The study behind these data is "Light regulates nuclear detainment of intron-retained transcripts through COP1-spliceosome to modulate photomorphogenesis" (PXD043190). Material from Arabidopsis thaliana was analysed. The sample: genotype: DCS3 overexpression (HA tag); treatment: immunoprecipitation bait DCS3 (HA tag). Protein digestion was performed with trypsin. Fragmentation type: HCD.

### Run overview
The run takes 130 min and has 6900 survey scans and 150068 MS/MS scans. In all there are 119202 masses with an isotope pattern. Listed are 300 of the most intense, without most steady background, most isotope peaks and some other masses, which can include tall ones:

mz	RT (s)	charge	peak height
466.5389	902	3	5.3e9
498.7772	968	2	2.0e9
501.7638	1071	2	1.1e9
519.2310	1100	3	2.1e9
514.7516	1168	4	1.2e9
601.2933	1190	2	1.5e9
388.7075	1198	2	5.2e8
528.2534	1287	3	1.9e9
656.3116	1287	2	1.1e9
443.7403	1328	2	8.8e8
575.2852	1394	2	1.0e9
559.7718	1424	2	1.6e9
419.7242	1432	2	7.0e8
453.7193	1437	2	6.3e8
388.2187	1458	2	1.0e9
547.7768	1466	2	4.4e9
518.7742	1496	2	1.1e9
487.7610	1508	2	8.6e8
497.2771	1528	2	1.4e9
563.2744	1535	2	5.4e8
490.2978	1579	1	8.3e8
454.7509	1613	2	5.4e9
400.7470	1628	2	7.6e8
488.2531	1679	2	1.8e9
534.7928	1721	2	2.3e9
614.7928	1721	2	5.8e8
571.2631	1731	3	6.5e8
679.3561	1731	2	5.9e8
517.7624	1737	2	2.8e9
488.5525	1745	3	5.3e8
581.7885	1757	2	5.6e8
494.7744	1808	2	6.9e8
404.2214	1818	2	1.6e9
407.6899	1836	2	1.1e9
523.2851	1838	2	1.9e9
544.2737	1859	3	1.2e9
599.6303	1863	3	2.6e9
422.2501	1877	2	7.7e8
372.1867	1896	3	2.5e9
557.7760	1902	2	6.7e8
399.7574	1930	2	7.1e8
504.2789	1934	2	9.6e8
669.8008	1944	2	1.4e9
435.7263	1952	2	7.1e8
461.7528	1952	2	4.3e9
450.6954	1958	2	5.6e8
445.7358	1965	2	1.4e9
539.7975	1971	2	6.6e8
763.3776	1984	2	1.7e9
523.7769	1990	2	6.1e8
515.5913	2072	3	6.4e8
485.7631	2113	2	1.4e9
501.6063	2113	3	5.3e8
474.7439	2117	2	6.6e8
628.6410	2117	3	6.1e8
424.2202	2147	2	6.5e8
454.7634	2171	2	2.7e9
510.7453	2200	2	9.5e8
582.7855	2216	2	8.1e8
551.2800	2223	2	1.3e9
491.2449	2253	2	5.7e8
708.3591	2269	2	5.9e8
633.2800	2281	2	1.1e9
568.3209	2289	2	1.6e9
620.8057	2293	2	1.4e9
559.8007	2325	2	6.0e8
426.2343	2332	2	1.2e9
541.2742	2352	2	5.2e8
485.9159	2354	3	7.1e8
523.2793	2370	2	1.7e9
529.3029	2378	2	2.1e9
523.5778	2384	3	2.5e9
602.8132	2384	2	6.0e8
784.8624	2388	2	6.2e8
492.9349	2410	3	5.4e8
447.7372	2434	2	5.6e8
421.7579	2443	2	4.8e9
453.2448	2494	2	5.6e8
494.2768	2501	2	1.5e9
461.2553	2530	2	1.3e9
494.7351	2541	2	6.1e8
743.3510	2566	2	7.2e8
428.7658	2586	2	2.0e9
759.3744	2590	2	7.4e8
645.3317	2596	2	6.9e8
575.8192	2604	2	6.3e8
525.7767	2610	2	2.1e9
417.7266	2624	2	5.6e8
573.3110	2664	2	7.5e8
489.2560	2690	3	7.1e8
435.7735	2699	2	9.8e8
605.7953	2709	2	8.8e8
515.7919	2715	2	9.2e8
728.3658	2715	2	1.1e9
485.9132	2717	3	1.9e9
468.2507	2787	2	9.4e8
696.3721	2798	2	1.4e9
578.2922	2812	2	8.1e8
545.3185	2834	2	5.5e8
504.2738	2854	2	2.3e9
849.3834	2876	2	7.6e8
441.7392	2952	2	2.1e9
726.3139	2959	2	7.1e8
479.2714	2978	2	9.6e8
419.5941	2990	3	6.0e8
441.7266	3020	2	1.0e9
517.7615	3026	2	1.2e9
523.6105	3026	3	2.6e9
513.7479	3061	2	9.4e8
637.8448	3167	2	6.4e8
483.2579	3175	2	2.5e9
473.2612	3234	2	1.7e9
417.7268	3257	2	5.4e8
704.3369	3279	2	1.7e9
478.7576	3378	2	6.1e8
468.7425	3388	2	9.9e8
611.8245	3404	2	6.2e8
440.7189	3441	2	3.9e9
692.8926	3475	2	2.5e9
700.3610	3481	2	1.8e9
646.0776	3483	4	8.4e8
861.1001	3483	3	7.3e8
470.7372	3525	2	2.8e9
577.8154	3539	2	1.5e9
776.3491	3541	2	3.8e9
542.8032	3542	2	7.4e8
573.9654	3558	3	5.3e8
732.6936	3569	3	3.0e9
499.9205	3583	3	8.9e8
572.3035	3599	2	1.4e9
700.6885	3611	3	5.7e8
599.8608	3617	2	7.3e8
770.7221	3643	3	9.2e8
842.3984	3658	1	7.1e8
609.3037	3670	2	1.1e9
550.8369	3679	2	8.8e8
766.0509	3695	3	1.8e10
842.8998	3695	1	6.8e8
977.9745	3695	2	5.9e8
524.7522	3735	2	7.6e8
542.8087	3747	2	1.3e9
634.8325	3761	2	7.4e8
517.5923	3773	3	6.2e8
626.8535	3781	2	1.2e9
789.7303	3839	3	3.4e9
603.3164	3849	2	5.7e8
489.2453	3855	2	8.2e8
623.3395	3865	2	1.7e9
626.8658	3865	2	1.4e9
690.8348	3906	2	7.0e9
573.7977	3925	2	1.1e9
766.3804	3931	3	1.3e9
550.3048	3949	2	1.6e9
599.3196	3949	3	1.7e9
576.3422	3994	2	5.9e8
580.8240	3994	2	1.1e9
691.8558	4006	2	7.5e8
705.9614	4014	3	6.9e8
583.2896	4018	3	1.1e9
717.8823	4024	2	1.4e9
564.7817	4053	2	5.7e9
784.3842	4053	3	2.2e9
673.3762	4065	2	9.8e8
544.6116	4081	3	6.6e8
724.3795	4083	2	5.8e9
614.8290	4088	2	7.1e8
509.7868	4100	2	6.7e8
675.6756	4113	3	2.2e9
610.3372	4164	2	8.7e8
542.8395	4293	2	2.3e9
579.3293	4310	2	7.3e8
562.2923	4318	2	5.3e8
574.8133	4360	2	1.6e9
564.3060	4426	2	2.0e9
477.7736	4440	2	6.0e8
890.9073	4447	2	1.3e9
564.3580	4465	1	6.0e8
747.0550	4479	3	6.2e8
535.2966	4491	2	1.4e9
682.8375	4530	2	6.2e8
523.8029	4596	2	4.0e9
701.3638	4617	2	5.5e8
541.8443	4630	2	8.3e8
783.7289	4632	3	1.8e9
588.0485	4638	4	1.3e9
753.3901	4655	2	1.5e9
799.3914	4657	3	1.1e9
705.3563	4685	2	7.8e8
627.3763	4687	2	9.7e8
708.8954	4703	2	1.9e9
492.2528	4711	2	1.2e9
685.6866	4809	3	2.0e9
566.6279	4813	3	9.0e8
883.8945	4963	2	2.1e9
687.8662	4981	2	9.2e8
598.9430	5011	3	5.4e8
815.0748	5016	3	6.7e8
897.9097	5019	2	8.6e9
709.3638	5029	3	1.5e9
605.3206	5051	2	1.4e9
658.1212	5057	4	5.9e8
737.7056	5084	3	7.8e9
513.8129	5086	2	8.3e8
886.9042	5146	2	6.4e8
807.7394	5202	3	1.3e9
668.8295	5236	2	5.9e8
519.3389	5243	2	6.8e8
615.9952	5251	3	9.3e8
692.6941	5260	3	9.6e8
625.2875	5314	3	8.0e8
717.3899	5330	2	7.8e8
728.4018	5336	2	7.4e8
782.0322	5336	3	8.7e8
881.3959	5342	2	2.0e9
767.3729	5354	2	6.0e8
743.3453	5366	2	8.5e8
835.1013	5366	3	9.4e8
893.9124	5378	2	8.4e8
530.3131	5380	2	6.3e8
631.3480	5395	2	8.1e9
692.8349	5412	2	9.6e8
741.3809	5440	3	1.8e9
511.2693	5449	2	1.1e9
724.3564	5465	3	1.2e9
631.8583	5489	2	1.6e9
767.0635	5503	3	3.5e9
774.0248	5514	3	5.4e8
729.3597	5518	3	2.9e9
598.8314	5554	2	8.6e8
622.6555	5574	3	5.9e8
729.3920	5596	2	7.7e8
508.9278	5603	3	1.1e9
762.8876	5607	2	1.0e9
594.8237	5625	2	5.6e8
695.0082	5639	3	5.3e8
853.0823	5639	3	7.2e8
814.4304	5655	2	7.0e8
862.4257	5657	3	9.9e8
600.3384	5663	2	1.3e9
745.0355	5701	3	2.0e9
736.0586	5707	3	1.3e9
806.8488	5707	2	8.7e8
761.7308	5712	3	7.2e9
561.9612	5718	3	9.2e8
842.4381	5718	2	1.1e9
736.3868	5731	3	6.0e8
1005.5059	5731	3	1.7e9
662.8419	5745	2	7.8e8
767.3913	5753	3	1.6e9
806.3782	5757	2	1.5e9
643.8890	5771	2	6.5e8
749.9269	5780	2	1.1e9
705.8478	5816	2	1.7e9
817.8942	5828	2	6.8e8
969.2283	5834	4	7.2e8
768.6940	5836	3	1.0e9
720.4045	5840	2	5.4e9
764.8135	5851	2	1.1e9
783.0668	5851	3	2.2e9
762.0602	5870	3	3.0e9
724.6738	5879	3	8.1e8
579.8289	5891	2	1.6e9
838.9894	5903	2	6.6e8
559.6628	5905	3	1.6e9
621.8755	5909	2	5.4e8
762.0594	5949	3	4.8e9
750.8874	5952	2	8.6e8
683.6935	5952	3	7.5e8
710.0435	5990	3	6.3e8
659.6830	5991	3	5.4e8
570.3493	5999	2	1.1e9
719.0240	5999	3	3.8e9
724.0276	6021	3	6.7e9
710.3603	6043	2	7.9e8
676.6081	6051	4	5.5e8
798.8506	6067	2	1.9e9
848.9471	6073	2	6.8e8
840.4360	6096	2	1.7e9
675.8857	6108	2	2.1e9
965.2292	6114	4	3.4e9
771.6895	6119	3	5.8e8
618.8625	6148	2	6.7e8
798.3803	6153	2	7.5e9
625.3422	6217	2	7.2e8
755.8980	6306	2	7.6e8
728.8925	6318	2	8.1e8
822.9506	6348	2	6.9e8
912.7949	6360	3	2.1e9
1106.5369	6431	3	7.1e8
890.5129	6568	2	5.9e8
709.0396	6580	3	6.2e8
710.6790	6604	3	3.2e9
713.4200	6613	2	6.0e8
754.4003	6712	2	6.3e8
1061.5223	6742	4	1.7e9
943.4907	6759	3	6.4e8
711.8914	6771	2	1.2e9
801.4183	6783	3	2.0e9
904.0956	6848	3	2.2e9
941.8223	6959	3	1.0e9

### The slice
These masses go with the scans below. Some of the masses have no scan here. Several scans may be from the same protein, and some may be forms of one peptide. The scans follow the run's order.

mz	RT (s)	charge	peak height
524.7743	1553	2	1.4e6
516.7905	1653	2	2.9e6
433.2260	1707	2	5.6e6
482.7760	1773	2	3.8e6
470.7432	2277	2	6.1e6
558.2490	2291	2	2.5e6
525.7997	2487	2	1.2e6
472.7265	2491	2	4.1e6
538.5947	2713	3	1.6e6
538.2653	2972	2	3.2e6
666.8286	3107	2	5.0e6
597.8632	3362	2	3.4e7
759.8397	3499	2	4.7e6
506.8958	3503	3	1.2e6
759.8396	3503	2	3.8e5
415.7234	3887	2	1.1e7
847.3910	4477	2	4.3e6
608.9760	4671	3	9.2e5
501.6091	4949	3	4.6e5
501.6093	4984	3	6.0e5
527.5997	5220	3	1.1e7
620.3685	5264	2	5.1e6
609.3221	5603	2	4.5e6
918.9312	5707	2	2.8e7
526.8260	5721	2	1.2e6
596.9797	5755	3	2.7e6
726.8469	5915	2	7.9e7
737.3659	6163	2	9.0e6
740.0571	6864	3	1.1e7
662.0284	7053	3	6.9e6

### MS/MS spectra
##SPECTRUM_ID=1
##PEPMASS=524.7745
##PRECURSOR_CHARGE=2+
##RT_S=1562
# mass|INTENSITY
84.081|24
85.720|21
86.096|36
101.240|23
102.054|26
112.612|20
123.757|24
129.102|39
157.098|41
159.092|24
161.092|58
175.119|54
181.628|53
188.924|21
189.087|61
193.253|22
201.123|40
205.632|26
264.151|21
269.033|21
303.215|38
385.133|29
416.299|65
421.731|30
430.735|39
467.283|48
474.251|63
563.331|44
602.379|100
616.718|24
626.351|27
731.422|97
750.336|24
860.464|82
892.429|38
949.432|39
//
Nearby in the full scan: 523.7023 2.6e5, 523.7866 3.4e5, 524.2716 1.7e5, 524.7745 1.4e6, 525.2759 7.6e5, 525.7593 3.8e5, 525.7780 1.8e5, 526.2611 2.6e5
Ranked matches:
1. TSEEWLKR (prob. 99%)
From: Uncharacterized protein (At4g33110, A0A654FV30)
Peak annotations:
* 84.081 = imm K-NH3
* 86.096 = imm L/I
* 102.054 = imm E
* 159.092 = imm W
* 161.092 = a2
* 175.119 = y1
* 189.087 = b2
* 303.215 = y2
* 416.299 = y3
* 421.731 = y6-H2O++
* 430.735 = y6++
* 474.251 = y7++
* 602.379 = y4
* 731.422 = y5
* 860.464 = y6

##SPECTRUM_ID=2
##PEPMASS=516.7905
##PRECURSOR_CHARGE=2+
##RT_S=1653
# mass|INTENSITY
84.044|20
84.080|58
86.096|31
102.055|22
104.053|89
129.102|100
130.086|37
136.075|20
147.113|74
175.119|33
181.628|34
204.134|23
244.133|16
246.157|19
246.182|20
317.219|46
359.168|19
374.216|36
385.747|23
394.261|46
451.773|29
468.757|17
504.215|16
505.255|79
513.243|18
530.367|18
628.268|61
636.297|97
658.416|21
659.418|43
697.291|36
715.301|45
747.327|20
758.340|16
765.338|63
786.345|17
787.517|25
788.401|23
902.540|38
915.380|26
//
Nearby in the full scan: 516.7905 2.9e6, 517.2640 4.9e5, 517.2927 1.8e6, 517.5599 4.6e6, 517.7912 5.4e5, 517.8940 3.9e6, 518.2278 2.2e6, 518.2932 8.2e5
Ranked matches:
1. MDKEIVAVK (prob. 99%)
From: Uncharacterized protein (At4g33110, A0A654FV30)
Peak annotations:
* 84.044 = imm E-H2O
* 84.080 = imm K-NH3
* 86.096 = imm L/I
* 102.055 = imm E
* 104.053 = imm M
* 129.102 = y1-H2O
* 130.086 = y1-NH3
* 147.113 = y1
* 246.182 = y2
* 317.219 = y3
* 504.215 = b4
* 658.416 = y6

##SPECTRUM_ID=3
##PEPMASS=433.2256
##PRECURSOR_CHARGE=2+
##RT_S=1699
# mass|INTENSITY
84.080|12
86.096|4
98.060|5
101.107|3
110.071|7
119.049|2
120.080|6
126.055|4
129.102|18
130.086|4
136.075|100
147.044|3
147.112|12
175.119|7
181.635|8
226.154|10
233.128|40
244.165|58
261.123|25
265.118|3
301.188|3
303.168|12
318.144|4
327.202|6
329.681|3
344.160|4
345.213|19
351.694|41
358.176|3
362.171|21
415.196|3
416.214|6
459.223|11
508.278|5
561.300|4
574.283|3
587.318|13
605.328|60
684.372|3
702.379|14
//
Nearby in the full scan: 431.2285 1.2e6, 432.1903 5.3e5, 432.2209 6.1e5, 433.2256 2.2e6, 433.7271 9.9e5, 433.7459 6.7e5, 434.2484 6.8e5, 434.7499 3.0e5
Ranked matches:
1. YPPYTPK (prob. 99%)
From: Aldehyde dehydrogenase family 3 member I1, chloroplastic (ALDH3I1, Q8W033)
Peak annotations:
* 84.080 = imm K-NH3
* 101.107 = imm K
* 129.102 = y1-H2O
* 130.086 = y1-NH3
* 136.075 = imm Y
* 147.112 = y1
* 226.154 = y2-H2O
* 233.128 = a2
* 244.165 = y2
* 261.123 = b2
* 265.118 = internal-YT
* 303.168 = y5++
* 327.202 = y3-H2O
* 344.160 = internal-PYT-H2O
* 345.213 = y3
* 351.694 = y6++
* 358.176 = b3
* 362.171 = internal-PYT
* 459.223 = internal-PPYT
* 508.278 = y4
* 587.318 = y5-H2O
* 605.328 = y5
* 684.372 = y6-H2O
* 702.379 = y6

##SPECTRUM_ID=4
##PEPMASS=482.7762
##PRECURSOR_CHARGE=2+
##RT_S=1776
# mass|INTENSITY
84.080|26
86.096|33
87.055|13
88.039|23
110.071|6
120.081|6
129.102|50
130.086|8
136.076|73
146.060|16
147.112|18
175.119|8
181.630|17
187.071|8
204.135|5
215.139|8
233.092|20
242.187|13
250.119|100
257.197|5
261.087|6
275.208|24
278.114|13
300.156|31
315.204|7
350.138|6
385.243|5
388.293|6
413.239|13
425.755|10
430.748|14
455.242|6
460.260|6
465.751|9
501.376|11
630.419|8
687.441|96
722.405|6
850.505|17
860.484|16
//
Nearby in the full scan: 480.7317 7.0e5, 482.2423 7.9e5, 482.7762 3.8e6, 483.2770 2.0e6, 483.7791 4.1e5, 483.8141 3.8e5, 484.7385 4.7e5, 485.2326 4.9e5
Ranked matches:
1. NYGELLKK (prob. 99%)
From: Uncharacterized protein (At4g33110, A0A654FV30)
Peak annotations:
* 84.080 = imm K-NH3
* 86.096 = imm L/I
* 87.055 = a1
* 129.102 = y1-H2O
* 130.086 = y1-NH3
* 136.076 = imm Y
* 147.112 = y1
* 187.071 = internal-GE
* 242.187 = internal-LK
* 250.119 = a2
* 257.197 = y2-H2O
* 261.087 = b2-NH3
* 275.208 = y2
* 278.114 = b2
* 300.156 = internal-GEL
* 350.138 = internal-YGE
* 388.293 = y3
* 413.239 = internal-GELL
* 425.755 = y7++
* 501.376 = y4
* 630.419 = y5
* 687.441 = y6
* 850.505 = y7

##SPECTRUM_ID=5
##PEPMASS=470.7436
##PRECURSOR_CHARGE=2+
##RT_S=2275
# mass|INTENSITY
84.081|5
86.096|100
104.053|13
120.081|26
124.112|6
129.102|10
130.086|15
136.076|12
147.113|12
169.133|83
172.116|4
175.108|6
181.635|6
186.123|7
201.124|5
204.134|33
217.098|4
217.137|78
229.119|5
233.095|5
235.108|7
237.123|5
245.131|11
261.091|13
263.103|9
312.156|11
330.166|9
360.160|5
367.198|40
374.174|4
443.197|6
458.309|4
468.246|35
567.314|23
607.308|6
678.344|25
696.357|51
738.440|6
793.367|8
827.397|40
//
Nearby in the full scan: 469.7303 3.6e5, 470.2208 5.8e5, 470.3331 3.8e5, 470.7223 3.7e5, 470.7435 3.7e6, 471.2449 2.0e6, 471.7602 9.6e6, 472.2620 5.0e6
Ranked matches:
1. IMEVTYGK (prob. 99%)
From: Uncharacterized protein (At4g33110, A0A654FV30)
Peak annotations:
* 84.081 = imm K-NH3
* 86.096 = imm L/I
* 104.053 = imm M
* 129.102 = y1-H2O
* 130.086 = y1-NH3
* 136.076 = imm Y
* 147.113 = y1
* 186.123 = y2-H2O
* 201.124 = internal-VT
* 204.134 = y2
* 217.137 = a2
* 229.119 = internal-EV
* 233.095 = internal-ME-CO
* 245.131 = b2
* 261.091 = internal-ME
* 312.156 = internal-EVT-H2O
* 330.166 = internal-EVT
* 360.160 = internal-MEV
* 367.198 = y3
* 374.174 = b3
* 468.246 = y4
* 567.314 = y5
* 678.344 = y6-H2O
* 696.357 = y6
* 827.397 = y7

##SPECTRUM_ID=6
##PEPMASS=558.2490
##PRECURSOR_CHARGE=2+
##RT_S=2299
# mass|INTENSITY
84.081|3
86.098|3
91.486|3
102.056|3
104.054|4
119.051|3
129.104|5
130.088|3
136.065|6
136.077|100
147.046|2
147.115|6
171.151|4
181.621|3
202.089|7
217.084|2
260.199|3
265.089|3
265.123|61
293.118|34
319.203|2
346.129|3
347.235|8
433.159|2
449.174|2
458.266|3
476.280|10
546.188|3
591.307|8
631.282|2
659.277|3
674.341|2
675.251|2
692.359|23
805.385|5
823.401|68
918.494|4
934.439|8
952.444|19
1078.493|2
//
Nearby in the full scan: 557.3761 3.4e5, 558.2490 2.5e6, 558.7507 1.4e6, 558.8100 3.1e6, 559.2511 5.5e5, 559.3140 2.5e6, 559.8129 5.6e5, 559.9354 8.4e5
Ranked matches:
1. YEMTDESLK (prob. 99%)
From: Elongation factor 2 (LOS1, Q9ASR1)
Peak annotations:
* 84.081 = imm K-NH3
* 86.098 = imm L/I
* 102.056 = imm E
* 104.054 = imm M
* 129.104 = y1-H2O
* 130.088 = y1-NH3
* 136.077 = imm Y
* 147.115 = y1
* 217.084 = internal-TD
* 260.199 = y2
* 265.123 = a2
* 293.118 = b2
* 346.129 = internal-TDE
* 347.235 = y3
* 458.266 = y4-H2O
* 476.280 = y4
* 591.307 = y5
* 674.341 = y6-H2O
* 692.359 = y6
* 805.385 = y7-H2O
* 823.401 = y7
* 934.439 = y8-H2O
* 952.444 = y8

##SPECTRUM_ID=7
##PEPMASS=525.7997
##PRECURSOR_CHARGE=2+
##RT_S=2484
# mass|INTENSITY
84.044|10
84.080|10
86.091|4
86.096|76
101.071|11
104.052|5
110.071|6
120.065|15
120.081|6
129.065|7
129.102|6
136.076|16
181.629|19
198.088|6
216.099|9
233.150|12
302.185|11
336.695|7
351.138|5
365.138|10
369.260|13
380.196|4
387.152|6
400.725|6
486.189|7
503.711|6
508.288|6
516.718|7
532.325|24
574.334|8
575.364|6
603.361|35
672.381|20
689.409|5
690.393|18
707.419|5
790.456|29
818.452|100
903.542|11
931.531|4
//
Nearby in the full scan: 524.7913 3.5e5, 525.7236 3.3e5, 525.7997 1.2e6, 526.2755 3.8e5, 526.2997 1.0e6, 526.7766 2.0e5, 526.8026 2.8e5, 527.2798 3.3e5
Ranked matches:
1. RVIYASQIT (prob. 99%)
From: Elongation factor 2 (LOS1, Q9ASR1)
Peak annotations:
* 84.044 = imm Q-NH3
* 86.096 = imm L/I
* 101.071 = imm Q
* 120.065 = y1
* 136.076 = imm Y
* 198.088 = internal-SQ-H2O
* 216.099 = internal-SQ
* 233.150 = y2
* 302.185 = b5++
* 336.695 = b6-H2O++
* 369.260 = b3
* 400.725 = b7-H2O++
* 532.325 = b4
* 575.364 = a5
* 603.361 = b5
* 672.381 = b6-H2O
* 690.393 = b6
* 790.456 = a7
* 818.452 = b7
* 903.542 = a8
* 931.531 = b8

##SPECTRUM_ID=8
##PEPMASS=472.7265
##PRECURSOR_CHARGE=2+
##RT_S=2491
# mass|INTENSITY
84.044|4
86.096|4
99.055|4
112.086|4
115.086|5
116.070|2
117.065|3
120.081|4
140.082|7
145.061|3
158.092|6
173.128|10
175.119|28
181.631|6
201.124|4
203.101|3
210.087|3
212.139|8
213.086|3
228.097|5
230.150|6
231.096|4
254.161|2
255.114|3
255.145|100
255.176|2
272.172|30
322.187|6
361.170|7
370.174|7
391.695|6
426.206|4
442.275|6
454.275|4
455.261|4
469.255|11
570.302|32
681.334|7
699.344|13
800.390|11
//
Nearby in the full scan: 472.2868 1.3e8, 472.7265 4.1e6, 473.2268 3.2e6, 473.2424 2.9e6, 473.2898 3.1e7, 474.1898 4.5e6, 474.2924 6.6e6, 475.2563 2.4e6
Ranked matches:
1. GSTETFFR (prob. 99%)
From: AP-4 complex subunit mu (AP4M, Q9SB50)
Peak annotations:
* 84.044 = imm E-H2O
* 112.086 = imm R-NH3
* 117.065 = a2
* 120.081 = imm F
* 145.061 = b2
* 158.092 = y1-NH3
* 175.119 = y1
* 228.097 = b3-H2O
* 322.187 = y2
* 391.695 = y6-H2O++
* 469.255 = y3
* 570.302 = y4
* 681.334 = y5-H2O
* 699.344 = y5
* 800.390 = y6

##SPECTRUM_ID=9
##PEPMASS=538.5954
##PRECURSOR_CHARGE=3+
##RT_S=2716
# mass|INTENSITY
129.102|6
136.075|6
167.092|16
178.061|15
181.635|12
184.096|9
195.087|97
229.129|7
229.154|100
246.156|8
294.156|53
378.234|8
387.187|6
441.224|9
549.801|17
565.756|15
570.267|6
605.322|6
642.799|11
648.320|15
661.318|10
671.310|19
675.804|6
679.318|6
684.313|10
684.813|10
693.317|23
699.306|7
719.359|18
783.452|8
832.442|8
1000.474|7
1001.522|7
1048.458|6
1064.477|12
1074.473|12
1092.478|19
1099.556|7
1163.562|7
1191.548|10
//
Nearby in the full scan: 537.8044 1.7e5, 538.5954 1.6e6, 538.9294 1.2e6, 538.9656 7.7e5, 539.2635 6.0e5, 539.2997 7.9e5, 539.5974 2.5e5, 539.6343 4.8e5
Ranked matches:
1. GHVFEEM(ox)QRPGTPL (prob. 98%)
From: Elongation factor 2 (LOS1, Q9ASR1)
Peak annotations:
* 167.092 = a2
* 195.087 = b2
* 229.154 = y2
* 294.156 = b3
* 441.224 = b4
* 565.756 = b9++
* 570.267 = b5
* 642.799 = b11++
* 671.310 = a6
* 684.313 = b12-H2O++
* 684.813 = b12-H2O++ iso1
* 693.317 = b12++
* 699.306 = b6
* 1163.562 = b10-CH4SO

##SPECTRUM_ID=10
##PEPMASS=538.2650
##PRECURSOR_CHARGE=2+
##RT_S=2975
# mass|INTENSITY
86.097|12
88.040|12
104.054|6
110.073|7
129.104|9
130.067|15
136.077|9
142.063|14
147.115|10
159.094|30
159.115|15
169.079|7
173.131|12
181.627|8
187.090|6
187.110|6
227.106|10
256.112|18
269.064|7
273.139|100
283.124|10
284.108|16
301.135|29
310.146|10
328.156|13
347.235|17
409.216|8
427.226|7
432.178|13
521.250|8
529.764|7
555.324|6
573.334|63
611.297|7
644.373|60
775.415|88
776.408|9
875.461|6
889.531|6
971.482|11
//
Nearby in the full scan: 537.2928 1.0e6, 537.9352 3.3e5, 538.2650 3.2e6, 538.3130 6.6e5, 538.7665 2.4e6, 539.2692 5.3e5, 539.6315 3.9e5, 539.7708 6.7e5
Ranked matches:
1. NWMAPETVK (prob. 99%)
From: Aldehyde dehydrogenase family 3 member I1, chloroplastic (ALDH3I1, Q8W033)
Peak annotations:
* 104.054 = imm M
* 129.104 = y1-H2O
* 147.115 = y1
* 159.094 = imm W
* 227.106 = internal-PE
* 273.139 = a2
* 283.124 = b2-H2O
* 284.108 = b2-NH3
* 301.135 = b2
* 310.146 = internal-PET-H2O
* 328.156 = internal-PET
* 347.235 = y3
* 427.226 = internal-PETV
* 432.178 = b3
* 529.764 = precursor-NH3++
* 555.324 = y5-H2O
* 573.334 = y5
* 644.373 = y6
* 775.415 = y7

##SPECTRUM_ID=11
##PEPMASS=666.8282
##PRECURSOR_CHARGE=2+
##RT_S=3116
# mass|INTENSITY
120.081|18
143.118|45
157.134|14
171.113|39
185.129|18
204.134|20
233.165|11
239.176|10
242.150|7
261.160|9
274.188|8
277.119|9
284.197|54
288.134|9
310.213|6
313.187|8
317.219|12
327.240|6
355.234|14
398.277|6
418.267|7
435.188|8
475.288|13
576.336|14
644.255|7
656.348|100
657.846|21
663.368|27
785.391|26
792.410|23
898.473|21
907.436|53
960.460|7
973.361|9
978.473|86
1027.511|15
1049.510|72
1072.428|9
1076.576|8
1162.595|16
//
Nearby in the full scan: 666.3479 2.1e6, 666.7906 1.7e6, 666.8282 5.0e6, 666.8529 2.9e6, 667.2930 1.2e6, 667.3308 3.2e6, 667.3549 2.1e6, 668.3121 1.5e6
Ranked matches:
1. ASFELEPGAAGQR (prob. 90%)
From: AP-4 complex subunit mu (AP4M, Q9SB50)
Peak annotations:
* 120.081 = imm F
* 288.134 = b3-H2O
* 435.188 = b4
* 656.348 = y7
* 785.391 = y8
* 898.473 = y9
* 1027.511 = y10
Probably co-isolated: GILAADESTGTIGK/2 at m/z 666.85, with b2 171.113, y2 204.134, b3 284.197, y3 317.219, b4 355.234, y4 418.267, y5 475.288, y6 576.336, y7 663.368, y8 792.410, y9 907.436, y10 978.473, y11 1049.510, y12 1162.595

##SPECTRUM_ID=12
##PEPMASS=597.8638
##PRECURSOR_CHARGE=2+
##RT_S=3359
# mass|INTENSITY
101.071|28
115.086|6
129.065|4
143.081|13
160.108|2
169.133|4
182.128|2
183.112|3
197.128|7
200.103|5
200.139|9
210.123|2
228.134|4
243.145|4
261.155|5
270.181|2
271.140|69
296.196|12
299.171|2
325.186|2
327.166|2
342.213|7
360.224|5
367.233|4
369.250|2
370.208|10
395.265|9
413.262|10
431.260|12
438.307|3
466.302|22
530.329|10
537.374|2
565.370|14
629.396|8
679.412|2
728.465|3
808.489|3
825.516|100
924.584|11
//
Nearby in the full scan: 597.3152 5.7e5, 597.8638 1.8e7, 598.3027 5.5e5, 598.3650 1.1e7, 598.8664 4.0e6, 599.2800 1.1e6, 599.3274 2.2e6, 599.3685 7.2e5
Ranked matches: unassigned

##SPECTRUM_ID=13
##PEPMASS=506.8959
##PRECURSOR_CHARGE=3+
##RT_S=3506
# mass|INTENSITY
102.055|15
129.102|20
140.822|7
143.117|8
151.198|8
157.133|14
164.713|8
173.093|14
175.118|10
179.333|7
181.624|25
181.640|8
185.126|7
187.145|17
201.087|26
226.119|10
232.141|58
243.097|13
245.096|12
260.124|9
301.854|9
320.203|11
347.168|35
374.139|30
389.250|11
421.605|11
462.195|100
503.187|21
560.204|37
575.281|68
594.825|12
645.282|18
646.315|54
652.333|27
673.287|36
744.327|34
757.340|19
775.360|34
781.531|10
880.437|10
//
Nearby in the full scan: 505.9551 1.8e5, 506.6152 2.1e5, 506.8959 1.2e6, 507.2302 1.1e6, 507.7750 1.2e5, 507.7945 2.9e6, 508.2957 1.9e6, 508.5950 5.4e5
Ranked matches:
1. PM(ox)EEGLAEAIDDGR (prob. 98%)
From: Elongation factor 2 (LOS1, Q9ASR1)
Peak annotations:
* 102.055 = imm E
* 173.093 = internal-AE-CO
* 175.118 = y1
* 201.087 = internal-AE
* 232.141 = y2
* 245.096 = b2
* 347.168 = y3
* 374.139 = b3
* 462.195 = y4
* 503.187 = b4
* 560.204 = b5
* 575.281 = y5
* 646.315 = y6
* 673.287 = b6
* 744.327 = b7
* 757.340 = y7-H2O
* 775.360 = y7

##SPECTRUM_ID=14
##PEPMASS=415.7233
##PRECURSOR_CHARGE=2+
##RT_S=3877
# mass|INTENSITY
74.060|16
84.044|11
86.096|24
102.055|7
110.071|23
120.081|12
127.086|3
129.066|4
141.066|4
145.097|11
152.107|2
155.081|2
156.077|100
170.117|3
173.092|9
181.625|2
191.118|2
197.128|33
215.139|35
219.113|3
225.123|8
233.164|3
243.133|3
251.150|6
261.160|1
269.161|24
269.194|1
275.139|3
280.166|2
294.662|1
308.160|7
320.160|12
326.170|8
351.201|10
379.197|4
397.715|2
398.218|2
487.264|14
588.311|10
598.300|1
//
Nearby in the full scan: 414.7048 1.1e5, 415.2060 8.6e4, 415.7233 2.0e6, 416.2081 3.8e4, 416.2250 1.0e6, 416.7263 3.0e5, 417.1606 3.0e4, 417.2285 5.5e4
Ranked matches: unknown

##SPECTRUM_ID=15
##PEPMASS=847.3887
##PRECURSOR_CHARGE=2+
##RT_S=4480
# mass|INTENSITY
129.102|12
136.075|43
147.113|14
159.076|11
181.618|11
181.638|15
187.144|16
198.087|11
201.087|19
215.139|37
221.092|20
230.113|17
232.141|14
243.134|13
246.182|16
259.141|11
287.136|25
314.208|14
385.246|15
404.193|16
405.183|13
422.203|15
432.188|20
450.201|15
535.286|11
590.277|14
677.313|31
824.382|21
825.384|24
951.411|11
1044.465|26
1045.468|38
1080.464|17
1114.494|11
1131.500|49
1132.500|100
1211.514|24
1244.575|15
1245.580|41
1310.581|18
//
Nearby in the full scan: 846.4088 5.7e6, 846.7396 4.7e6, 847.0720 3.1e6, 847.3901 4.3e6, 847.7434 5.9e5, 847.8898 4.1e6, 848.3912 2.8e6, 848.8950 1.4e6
Ranked matches:
1. YGTGAISGYFSNDDVK (prob. 99%)
From: Aspartic proteinase A3 (APA3, Q9XEC4)
Peak annotations:
* 129.102 = y1-H2O
* 136.075 = imm Y
* 147.113 = y1
* 221.092 = b2
* 230.113 = internal-TGA
* 246.182 = y2
* 287.136 = internal-GTGA
* 422.203 = a5
* 432.188 = b5-H2O
* 450.201 = b5
* 590.277 = y5
* 677.313 = y6
* 824.382 = y7
* 1044.465 = y9
* 1131.500 = y10
* 1244.575 = y11

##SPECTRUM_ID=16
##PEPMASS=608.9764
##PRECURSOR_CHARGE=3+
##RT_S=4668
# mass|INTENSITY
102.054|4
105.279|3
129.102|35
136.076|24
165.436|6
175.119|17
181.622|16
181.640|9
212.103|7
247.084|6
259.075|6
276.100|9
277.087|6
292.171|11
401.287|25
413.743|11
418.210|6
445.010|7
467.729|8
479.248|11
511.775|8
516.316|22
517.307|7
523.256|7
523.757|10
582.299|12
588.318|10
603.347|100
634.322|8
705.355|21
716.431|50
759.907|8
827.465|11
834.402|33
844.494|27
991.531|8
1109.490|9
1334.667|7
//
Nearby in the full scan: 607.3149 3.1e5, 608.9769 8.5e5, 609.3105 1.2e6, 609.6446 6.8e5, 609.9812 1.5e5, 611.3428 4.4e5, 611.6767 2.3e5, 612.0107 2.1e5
Ranked matches:
1. SGYKPTAEM(ox)QLSDLLR (prob. 99%)
From: Uncharacterized protein (At4g33110, A0A654FV30)
Peak annotations:
* 102.054 = imm E
* 136.076 = imm Y
* 175.119 = y1
* 259.075 = internal-EM(ox)-H2O
* 276.100 = internal-M(ox)Q
* 277.087 = internal-EM(ox)
* 401.287 = y3
* 413.743 = y7-H2O++
* 418.210 = b4-H2O
* 516.316 = y4
* 603.347 = y5
* 634.322 = b6
* 705.355 = b7
* 716.431 = y6
* 827.465 = y7-NH3
* 834.402 = b8
* 844.494 = y7
* 991.531 = y8
* 1109.490 = b10

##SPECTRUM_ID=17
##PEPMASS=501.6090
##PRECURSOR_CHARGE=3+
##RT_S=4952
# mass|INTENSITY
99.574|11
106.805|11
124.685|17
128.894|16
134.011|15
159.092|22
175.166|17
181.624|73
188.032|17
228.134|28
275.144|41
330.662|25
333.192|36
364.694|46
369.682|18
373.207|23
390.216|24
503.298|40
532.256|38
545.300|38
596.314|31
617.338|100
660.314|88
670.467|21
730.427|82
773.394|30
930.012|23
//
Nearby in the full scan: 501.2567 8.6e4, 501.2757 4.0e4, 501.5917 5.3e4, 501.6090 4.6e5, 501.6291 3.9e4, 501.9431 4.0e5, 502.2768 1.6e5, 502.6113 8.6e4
Ranked matches:
1. LRM(ox)DQLLNLGWK (prob. 99%)
From: NAD(P)H-quinone oxidoreductase subunit 1, chloroplastic (ndhA, Q37165)
Peak annotations:
* 159.092 = imm W
* 228.134 = internal-LN
* 330.662 = b5++
* 333.192 = y2
* 390.216 = y3
* 503.298 = y4
* 532.256 = b4
* 596.314 = b5-CH4SO
* 617.338 = y5
* 660.314 = b5
* 730.427 = y6
* 773.394 = b6

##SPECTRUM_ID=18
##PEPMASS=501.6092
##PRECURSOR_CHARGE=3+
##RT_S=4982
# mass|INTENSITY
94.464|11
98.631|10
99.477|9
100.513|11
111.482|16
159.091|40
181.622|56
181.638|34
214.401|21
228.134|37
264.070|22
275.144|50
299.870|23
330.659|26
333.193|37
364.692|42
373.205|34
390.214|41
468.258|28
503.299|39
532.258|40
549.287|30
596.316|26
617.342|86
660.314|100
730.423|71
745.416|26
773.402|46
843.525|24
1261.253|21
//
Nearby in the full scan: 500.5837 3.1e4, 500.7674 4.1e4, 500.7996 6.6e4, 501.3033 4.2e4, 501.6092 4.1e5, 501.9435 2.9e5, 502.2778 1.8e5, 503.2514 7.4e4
Same precursor as scan 17 and at about the same time. The peaks in common include scan 17's b5, b5++, b6, y2, y3, y4, y5 and y6.
Ranked matches:
1. LRM(ox)DQLLNLGWK (prob. 99%)
From: NAD(P)H-quinone oxidoreductase subunit 1, chloroplastic (ndhA, Q37165)
Peak annotations:
* 159.091 = imm W
* 228.134 = internal-LN
* 330.659 = b5++
* 333.193 = y2
* 390.214 = y3
* 468.258 = b4-CH4SO
* 503.299 = y4
* 532.258 = b4
* 596.316 = b5-CH4SO
* 617.342 = y5
* 660.314 = b5
* 730.423 = y6
* 773.402 = b6

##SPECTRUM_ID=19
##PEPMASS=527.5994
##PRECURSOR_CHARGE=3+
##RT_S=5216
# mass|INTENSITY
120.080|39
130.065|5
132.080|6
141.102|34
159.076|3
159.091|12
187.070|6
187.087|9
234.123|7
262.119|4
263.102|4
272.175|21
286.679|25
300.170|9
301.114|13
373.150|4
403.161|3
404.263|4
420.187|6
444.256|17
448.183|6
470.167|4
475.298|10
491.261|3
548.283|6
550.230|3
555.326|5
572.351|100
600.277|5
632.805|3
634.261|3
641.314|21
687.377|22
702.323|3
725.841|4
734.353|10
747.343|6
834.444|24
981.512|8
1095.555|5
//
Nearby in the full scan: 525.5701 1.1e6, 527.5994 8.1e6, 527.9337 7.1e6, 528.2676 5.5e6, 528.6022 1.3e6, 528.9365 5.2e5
Ranked matches:
1. LWGENFFDPATRK (prob. 99%)
From: Elongation factor 2 (LOS1, Q9ASR1)
Peak annotations:
* 120.080 = imm F
* 159.076 = internal-GE-CO
* 159.091 = imm W
* 187.070 = internal-GE
* 234.123 = internal-NF-CO
* 262.119 = internal-NF
* 263.102 = internal-FD
* 272.175 = a2
* 286.679 = y5++
* 300.170 = b2
* 301.114 = internal-GEN
* 373.150 = internal-WGE
* 404.263 = y3
* 448.183 = internal-GENF
* 475.298 = y4
* 491.261 = y8++
* 548.283 = y9++
* 555.326 = y5-NH3
* 572.351 = y5
* 600.277 = b5
* 632.805 = y11-NH3++
* 641.314 = y11++
* 687.377 = y6
* 725.841 = y12-NH3++
* 734.353 = y12++
* 747.343 = b6
* 834.444 = y7
* 981.512 = y8
* 1095.555 = y9

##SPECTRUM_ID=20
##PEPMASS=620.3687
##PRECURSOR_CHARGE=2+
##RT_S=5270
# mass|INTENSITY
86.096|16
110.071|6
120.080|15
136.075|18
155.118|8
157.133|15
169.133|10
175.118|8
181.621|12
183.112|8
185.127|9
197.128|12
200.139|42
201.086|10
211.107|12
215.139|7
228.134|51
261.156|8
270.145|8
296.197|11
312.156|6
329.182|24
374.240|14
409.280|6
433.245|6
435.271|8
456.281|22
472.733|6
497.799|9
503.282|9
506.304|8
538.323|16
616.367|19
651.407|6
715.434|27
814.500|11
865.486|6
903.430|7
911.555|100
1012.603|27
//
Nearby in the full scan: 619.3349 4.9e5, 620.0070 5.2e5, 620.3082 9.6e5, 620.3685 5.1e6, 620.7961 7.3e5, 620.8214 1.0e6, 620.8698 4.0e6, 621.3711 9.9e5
Ranked matches:
1. NLTPVVLELGGK (prob. 99%)
From: Aldehyde dehydrogenase family 3 member I1, chloroplastic (ALDH3I1, Q8W033)
Peak annotations:
* 86.096 = imm L/I
* 169.133 = internal-PV-CO
* 197.128 = internal-PV
* 200.139 = a2
* 211.107 = b2-NH3
* 215.139 = internal-LT
* 228.134 = b2
* 261.156 = y3
* 296.197 = internal-PVV
* 312.156 = b3-NH3
* 329.182 = b3
* 374.240 = y4
* 409.280 = internal-PVVL
* 456.281 = y9++
* 497.799 = y10-H2O++
* 503.282 = y5
* 538.323 = internal-PVVLE
* 616.367 = y6
* 651.407 = internal-PVVLEL
* 715.434 = y7
* 814.500 = y8
* 911.555 = y9
* 1012.603 = y10

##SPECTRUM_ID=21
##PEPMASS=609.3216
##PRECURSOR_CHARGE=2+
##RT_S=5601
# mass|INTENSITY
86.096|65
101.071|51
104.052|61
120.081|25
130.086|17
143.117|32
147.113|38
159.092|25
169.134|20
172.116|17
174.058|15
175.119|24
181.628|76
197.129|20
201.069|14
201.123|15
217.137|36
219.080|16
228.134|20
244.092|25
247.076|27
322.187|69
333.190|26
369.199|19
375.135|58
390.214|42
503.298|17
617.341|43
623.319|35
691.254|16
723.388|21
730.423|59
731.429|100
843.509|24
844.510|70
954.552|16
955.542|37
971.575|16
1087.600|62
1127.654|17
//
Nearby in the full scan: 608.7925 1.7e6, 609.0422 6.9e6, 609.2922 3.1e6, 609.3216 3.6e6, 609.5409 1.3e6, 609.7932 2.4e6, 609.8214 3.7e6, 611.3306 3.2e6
Against scan 17, the neutral mass is about 285.18 Da lighter. The peaks in common include that scan's y2, y3, y4, y5 and y6. Shifted by that mass: that scan's b4 to 247.076 (b2 here), b5 to 375.135 (b3 here).
Ranked matches:
1. MDQLLNLGWK (prob. 99%)
From: NAD(P)H-quinone oxidoreductase subunit 1, chloroplastic (ndhA, Q37165)
Peak annotations:
* 86.096 = imm L/I
* 101.071 = imm Q
* 104.052 = imm M
* 130.086 = y1-NH3
* 147.113 = y1
* 159.092 = imm W
* 219.080 = a2
* 247.076 = b2
* 333.190 = y2
* 375.135 = b3
* 390.214 = y3
* 503.298 = y4
* 617.341 = y5
* 730.423 = y6
* 843.509 = y7
* 954.552 = y8-NH3
* 971.575 = y8

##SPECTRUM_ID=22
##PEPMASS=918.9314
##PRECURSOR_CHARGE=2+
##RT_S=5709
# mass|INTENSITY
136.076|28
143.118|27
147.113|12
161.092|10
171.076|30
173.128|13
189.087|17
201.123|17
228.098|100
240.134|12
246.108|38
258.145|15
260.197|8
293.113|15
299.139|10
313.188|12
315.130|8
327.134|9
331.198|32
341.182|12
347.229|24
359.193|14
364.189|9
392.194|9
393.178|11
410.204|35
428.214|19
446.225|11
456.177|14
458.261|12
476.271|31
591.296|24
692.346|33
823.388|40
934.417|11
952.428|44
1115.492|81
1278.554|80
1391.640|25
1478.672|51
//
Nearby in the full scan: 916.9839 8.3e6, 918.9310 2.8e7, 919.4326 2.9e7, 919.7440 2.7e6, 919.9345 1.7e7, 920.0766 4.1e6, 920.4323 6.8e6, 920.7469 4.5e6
Against scan 6, the neutral mass is about 721.36 Da heavier. The peaks in common include that scan's y1, y2, y3, y4, y5, y6, y7 and y8.
Ranked matches:
1. STGISLYYEMTDESLK (prob. 99%)
From: Elongation factor 2 (LOS1, Q9ASR1)
Peak annotations:
* 136.076 = imm Y
* 147.113 = y1
* 161.092 = a2
* 171.076 = b2-H2O
* 173.128 = internal-IS-CO
* 189.087 = b2
* 201.123 = internal-IS
* 228.098 = b3-H2O
* 240.134 = internal-GIS-H2O
* 246.108 = b3
* 258.145 = internal-GIS
* 260.197 = y2
* 293.113 = internal-YE
* 299.139 = internal-YY-CO
* 327.134 = internal-YY
* 331.198 = a4
* 341.182 = b4-H2O
* 347.229 = y3
* 359.193 = b4
* 364.189 = internal-SLY
* 428.214 = b5-H2O
* 446.225 = b5
* 456.177 = internal-YYE
* 458.261 = y4-H2O
* 476.271 = y4
* 591.296 = y5
* 692.346 = y6
* 823.388 = y7
* 934.417 = y8-H2O
* 952.428 = y8
* 1115.492 = y9
* 1278.554 = y10
* 1391.640 = y11
* 1478.672 = y12

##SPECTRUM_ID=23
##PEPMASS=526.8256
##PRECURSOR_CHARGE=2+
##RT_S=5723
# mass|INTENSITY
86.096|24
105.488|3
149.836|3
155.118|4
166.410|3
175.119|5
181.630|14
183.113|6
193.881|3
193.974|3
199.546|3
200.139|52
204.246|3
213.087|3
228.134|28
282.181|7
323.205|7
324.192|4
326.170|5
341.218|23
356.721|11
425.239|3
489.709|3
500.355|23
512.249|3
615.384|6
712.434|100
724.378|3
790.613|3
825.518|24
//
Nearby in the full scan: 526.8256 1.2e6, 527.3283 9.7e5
Ranked matches:
1. NLLPDIVIR (prob. 50%)
2. NLLPDLVIR (prob. 50%)
The sequence fits with Ile and with Leu.
From: Uncharacterized protein (At4g33110, A0A654FV30)
Peak annotations for the first candidate:
* 86.096 = imm L/I
* 175.119 = y1
* 200.139 = a2
* 213.087 = internal-PD
* 228.134 = b2
* 323.205 = b3-H2O
* 324.192 = b3-NH3
* 326.170 = internal-LPD
* 341.218 = b3
* 356.721 = y6++
* 425.239 = internal-PDIV
* 500.355 = y4
* 615.384 = y5
* 712.434 = y6
* 825.518 = y7

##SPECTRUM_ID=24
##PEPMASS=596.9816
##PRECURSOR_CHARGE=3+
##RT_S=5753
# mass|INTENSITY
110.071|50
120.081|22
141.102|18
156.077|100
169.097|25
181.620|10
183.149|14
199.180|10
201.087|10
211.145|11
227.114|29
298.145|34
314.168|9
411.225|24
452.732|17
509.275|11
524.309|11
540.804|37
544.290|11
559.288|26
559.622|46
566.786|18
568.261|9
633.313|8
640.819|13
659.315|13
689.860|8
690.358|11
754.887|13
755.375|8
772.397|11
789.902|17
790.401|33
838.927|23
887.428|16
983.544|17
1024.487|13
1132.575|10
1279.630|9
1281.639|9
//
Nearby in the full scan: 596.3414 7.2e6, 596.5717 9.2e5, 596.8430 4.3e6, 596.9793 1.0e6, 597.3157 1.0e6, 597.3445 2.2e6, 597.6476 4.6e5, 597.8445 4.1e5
Ranked matches: unknown

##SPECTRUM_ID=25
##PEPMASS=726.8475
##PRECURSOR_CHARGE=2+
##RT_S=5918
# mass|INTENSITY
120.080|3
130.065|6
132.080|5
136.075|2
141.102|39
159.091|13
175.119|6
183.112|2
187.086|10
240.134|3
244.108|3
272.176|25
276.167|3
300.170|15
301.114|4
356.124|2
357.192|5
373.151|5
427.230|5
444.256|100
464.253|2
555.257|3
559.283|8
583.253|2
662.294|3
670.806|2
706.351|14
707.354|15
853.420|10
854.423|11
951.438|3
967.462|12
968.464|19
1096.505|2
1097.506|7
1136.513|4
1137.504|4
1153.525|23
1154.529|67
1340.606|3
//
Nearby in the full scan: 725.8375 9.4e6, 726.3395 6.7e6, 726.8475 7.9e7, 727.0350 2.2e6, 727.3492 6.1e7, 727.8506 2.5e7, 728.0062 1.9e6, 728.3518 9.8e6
Against scan 19, the neutral mass is about 128.10 Da lighter. Recurring here: scan 19's b2. Moved by the same mass: scan 19's y3 to 276.167 (y2 here), y5 to 444.256 (y4 here), y6 to 559.283 (y5 here), y7 to 706.351 (y6 here), y8 to 853.420 (y7 here).
Ranked matches:
1. LWGENFFDPATR (prob. 99%)
From: Elongation factor 2 (LOS1, Q9ASR1)
Peak annotations:
* 120.080 = imm F
* 159.091 = imm W
* 175.119 = y1
* 244.108 = internal-WG
* 272.176 = a2
* 276.167 = y2
* 300.170 = b2
* 301.114 = internal-GEN
* 357.192 = b3
* 373.151 = internal-WGE
* 427.230 = y4-NH3
* 444.256 = y4
* 559.283 = y5
* 583.253 = b5-NH3
* 706.351 = y6
* 853.420 = y7
* 967.462 = y8
* 1096.505 = y9
* 1153.525 = y10

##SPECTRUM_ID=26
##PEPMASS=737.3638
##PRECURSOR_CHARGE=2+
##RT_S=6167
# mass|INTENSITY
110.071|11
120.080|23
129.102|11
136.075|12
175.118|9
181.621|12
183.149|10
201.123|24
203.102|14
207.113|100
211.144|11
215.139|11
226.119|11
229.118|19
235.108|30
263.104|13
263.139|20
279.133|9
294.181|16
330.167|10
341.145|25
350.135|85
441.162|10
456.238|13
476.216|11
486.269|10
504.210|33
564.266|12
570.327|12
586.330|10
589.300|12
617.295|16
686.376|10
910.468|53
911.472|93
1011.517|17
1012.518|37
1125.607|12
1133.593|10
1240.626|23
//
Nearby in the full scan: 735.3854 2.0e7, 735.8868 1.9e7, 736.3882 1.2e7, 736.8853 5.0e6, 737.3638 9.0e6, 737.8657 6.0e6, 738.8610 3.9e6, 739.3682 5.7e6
Ranked matches:
1. SFDLTPQDYIFK (prob. 99%)
From: Aspartic proteinase A3 (APA3, Q9XEC4)
Peak annotations:
* 120.080 = imm F
* 129.102 = y1-H2O
* 136.075 = imm Y
* 201.123 = internal-DL-CO
* 207.113 = a2
* 215.139 = internal-LT
* 226.119 = internal-PQ
* 229.118 = internal-DL
* 235.108 = b2
* 263.104 = internal-FD
* 294.181 = y2
* 330.167 = internal-DLT
* 341.145 = internal-PQD
* 350.135 = b3
* 504.210 = internal-PQDY
* 564.266 = b5
* 570.327 = y4
* 617.295 = internal-PQDYI
* 910.468 = y7
* 1011.517 = y8

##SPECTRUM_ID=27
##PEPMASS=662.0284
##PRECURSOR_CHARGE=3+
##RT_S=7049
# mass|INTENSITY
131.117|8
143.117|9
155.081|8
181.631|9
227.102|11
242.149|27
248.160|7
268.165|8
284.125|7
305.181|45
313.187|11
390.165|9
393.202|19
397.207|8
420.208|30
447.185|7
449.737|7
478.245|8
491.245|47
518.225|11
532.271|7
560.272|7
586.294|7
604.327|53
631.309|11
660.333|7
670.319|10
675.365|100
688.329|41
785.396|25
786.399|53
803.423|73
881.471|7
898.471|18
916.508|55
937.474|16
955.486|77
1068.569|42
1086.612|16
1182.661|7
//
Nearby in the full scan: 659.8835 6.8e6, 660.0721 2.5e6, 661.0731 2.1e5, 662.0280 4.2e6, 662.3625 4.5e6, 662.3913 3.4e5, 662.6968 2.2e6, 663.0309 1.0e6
Ranked matches:
1. IGPEYAGPLGILQALADGTK (prob. 99%)
From: NAD(P)H-quinone oxidoreductase subunit 1, chloroplastic (ndhA, Q37165)
Peak annotations:
* 143.117 = a2
* 155.081 = internal-GP
* 227.102 = internal-PE
* 242.149 = internal-LQ
* 248.160 = y2
* 268.165 = b3
* 284.125 = internal-GPE
* 305.181 = y3
* 313.187 = internal-LQA
* 390.165 = internal-PEY
* 397.207 = b4
* 420.208 = y4
* 447.185 = internal-GPEY
* 491.245 = y5
* 518.225 = internal-PEYAG
* 532.271 = a5
* 560.272 = b5
* 604.327 = y6
* 631.309 = b6
* 660.333 = a7
* 670.319 = b7-H2O
* 675.365 = y7
* 688.329 = b7
* 786.399 = y8-NH3
* 803.423 = y8
* 898.471 = b9
* 916.508 = y9
* 937.474 = b10-H2O
* 955.486 = b10
* 1068.569 = b11
* 1086.612 = y11
* 1182.661 = y12-NH3

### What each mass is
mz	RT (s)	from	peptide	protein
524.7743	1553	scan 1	TSEEWLKR	Uncharacterized protein (A0A654FV30)
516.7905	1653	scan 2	MDKEIVAVK	Uncharacterized protein (A0A654FV30)
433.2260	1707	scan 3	YPPYTPK	ALDH3I1
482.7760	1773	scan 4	NYGELLKK	Uncharacterized protein (A0A654FV30)
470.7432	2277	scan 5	IMEVTYGK	Uncharacterized protein (A0A654FV30)
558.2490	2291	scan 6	YEMTDESLK	LOS1
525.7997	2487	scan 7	RVIYASQIT	LOS1
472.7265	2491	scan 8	GSTETFFR	AP4M
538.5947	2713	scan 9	GHVFEEM(ox)QRPGTPL	LOS1
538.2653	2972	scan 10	NWMAPETVK	ALDH3I1
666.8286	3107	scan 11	ASFELEPGAAGQR	AP4M
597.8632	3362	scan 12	unknown	-
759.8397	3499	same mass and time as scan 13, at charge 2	PM(ox)EEGLAEAIDDGR	LOS1
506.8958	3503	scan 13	PM(ox)EEGLAEAIDDGR	LOS1
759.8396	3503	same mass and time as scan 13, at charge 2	PM(ox)EEGLAEAIDDGR	LOS1
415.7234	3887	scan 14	unknown	-
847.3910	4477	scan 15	YGTGAISGYFSNDDVK	APA3
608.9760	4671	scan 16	SGYKPTAEM(ox)QLSDLLR	Uncharacterized protein (A0A654FV30)
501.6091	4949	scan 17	LRM(ox)DQLLNLGWK	ndhA
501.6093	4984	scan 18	LRM(ox)DQLLNLGWK	ndhA
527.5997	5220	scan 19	LWGENFFDPATRK	LOS1
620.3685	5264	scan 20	NLTPVVLELGGK	ALDH3I1
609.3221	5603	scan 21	MDQLLNLGWK	ndhA
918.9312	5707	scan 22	STGISLYYEMTDESLK	LOS1
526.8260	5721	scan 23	NLLPDIVIR (I or L uncertain)	Uncharacterized protein (A0A654FV30)
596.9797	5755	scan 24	unknown	-
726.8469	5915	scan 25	LWGENFFDPATR	LOS1
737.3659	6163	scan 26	SFDLTPQDYIFK	APA3
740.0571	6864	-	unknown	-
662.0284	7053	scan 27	IGPEYAGPLGILQALADGTK	ndhA

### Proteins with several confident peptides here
- Scans 1, 2, 4, 5, 16 and 23: 6 peptides of Uncharacterized protein (At4g33110, A0A654FV30). These scans cover residues 23-31, 44-59, 211-218, 291-307 and 309-316 of its 355 residues.
- Scans 3, 10 and 20: 3 peptides of Aldehyde dehydrogenase family 3 member I1, chloroplastic (ALDH3I1, Q8W033). These scans cover residues 151-159, 274-285 and 517-523 of its 550 residues.
- Scans 6, 7, 9, 13, 19, 22 and 25: 7 peptides of Elongation factor 2 (LOS1, Q9ASR1). These scans cover residues 72-87, 244-256, 593-606, 712-720 and 753-766 of its 843 residues.
- Scans 8 and 11: 2 peptides of AP-4 complex subunit mu (AP4M, Q9SB50). These scans cover residues 28-35 and 346-358 of its 451 residues.
- Scans 15 and 26: 2 peptides of Aspartic proteinase A3 (APA3, Q9XEC4). These scans cover residues 149-164 and 444-455 of its 508 residues.
- Scans 17, 18, 21 and 27: 3 peptides of NAD(P)H-quinone oxidoreductase subunit 1, chloroplastic (ndhA, Q37165). These scans cover residues 62-81 and 328-339 of its 360 residues.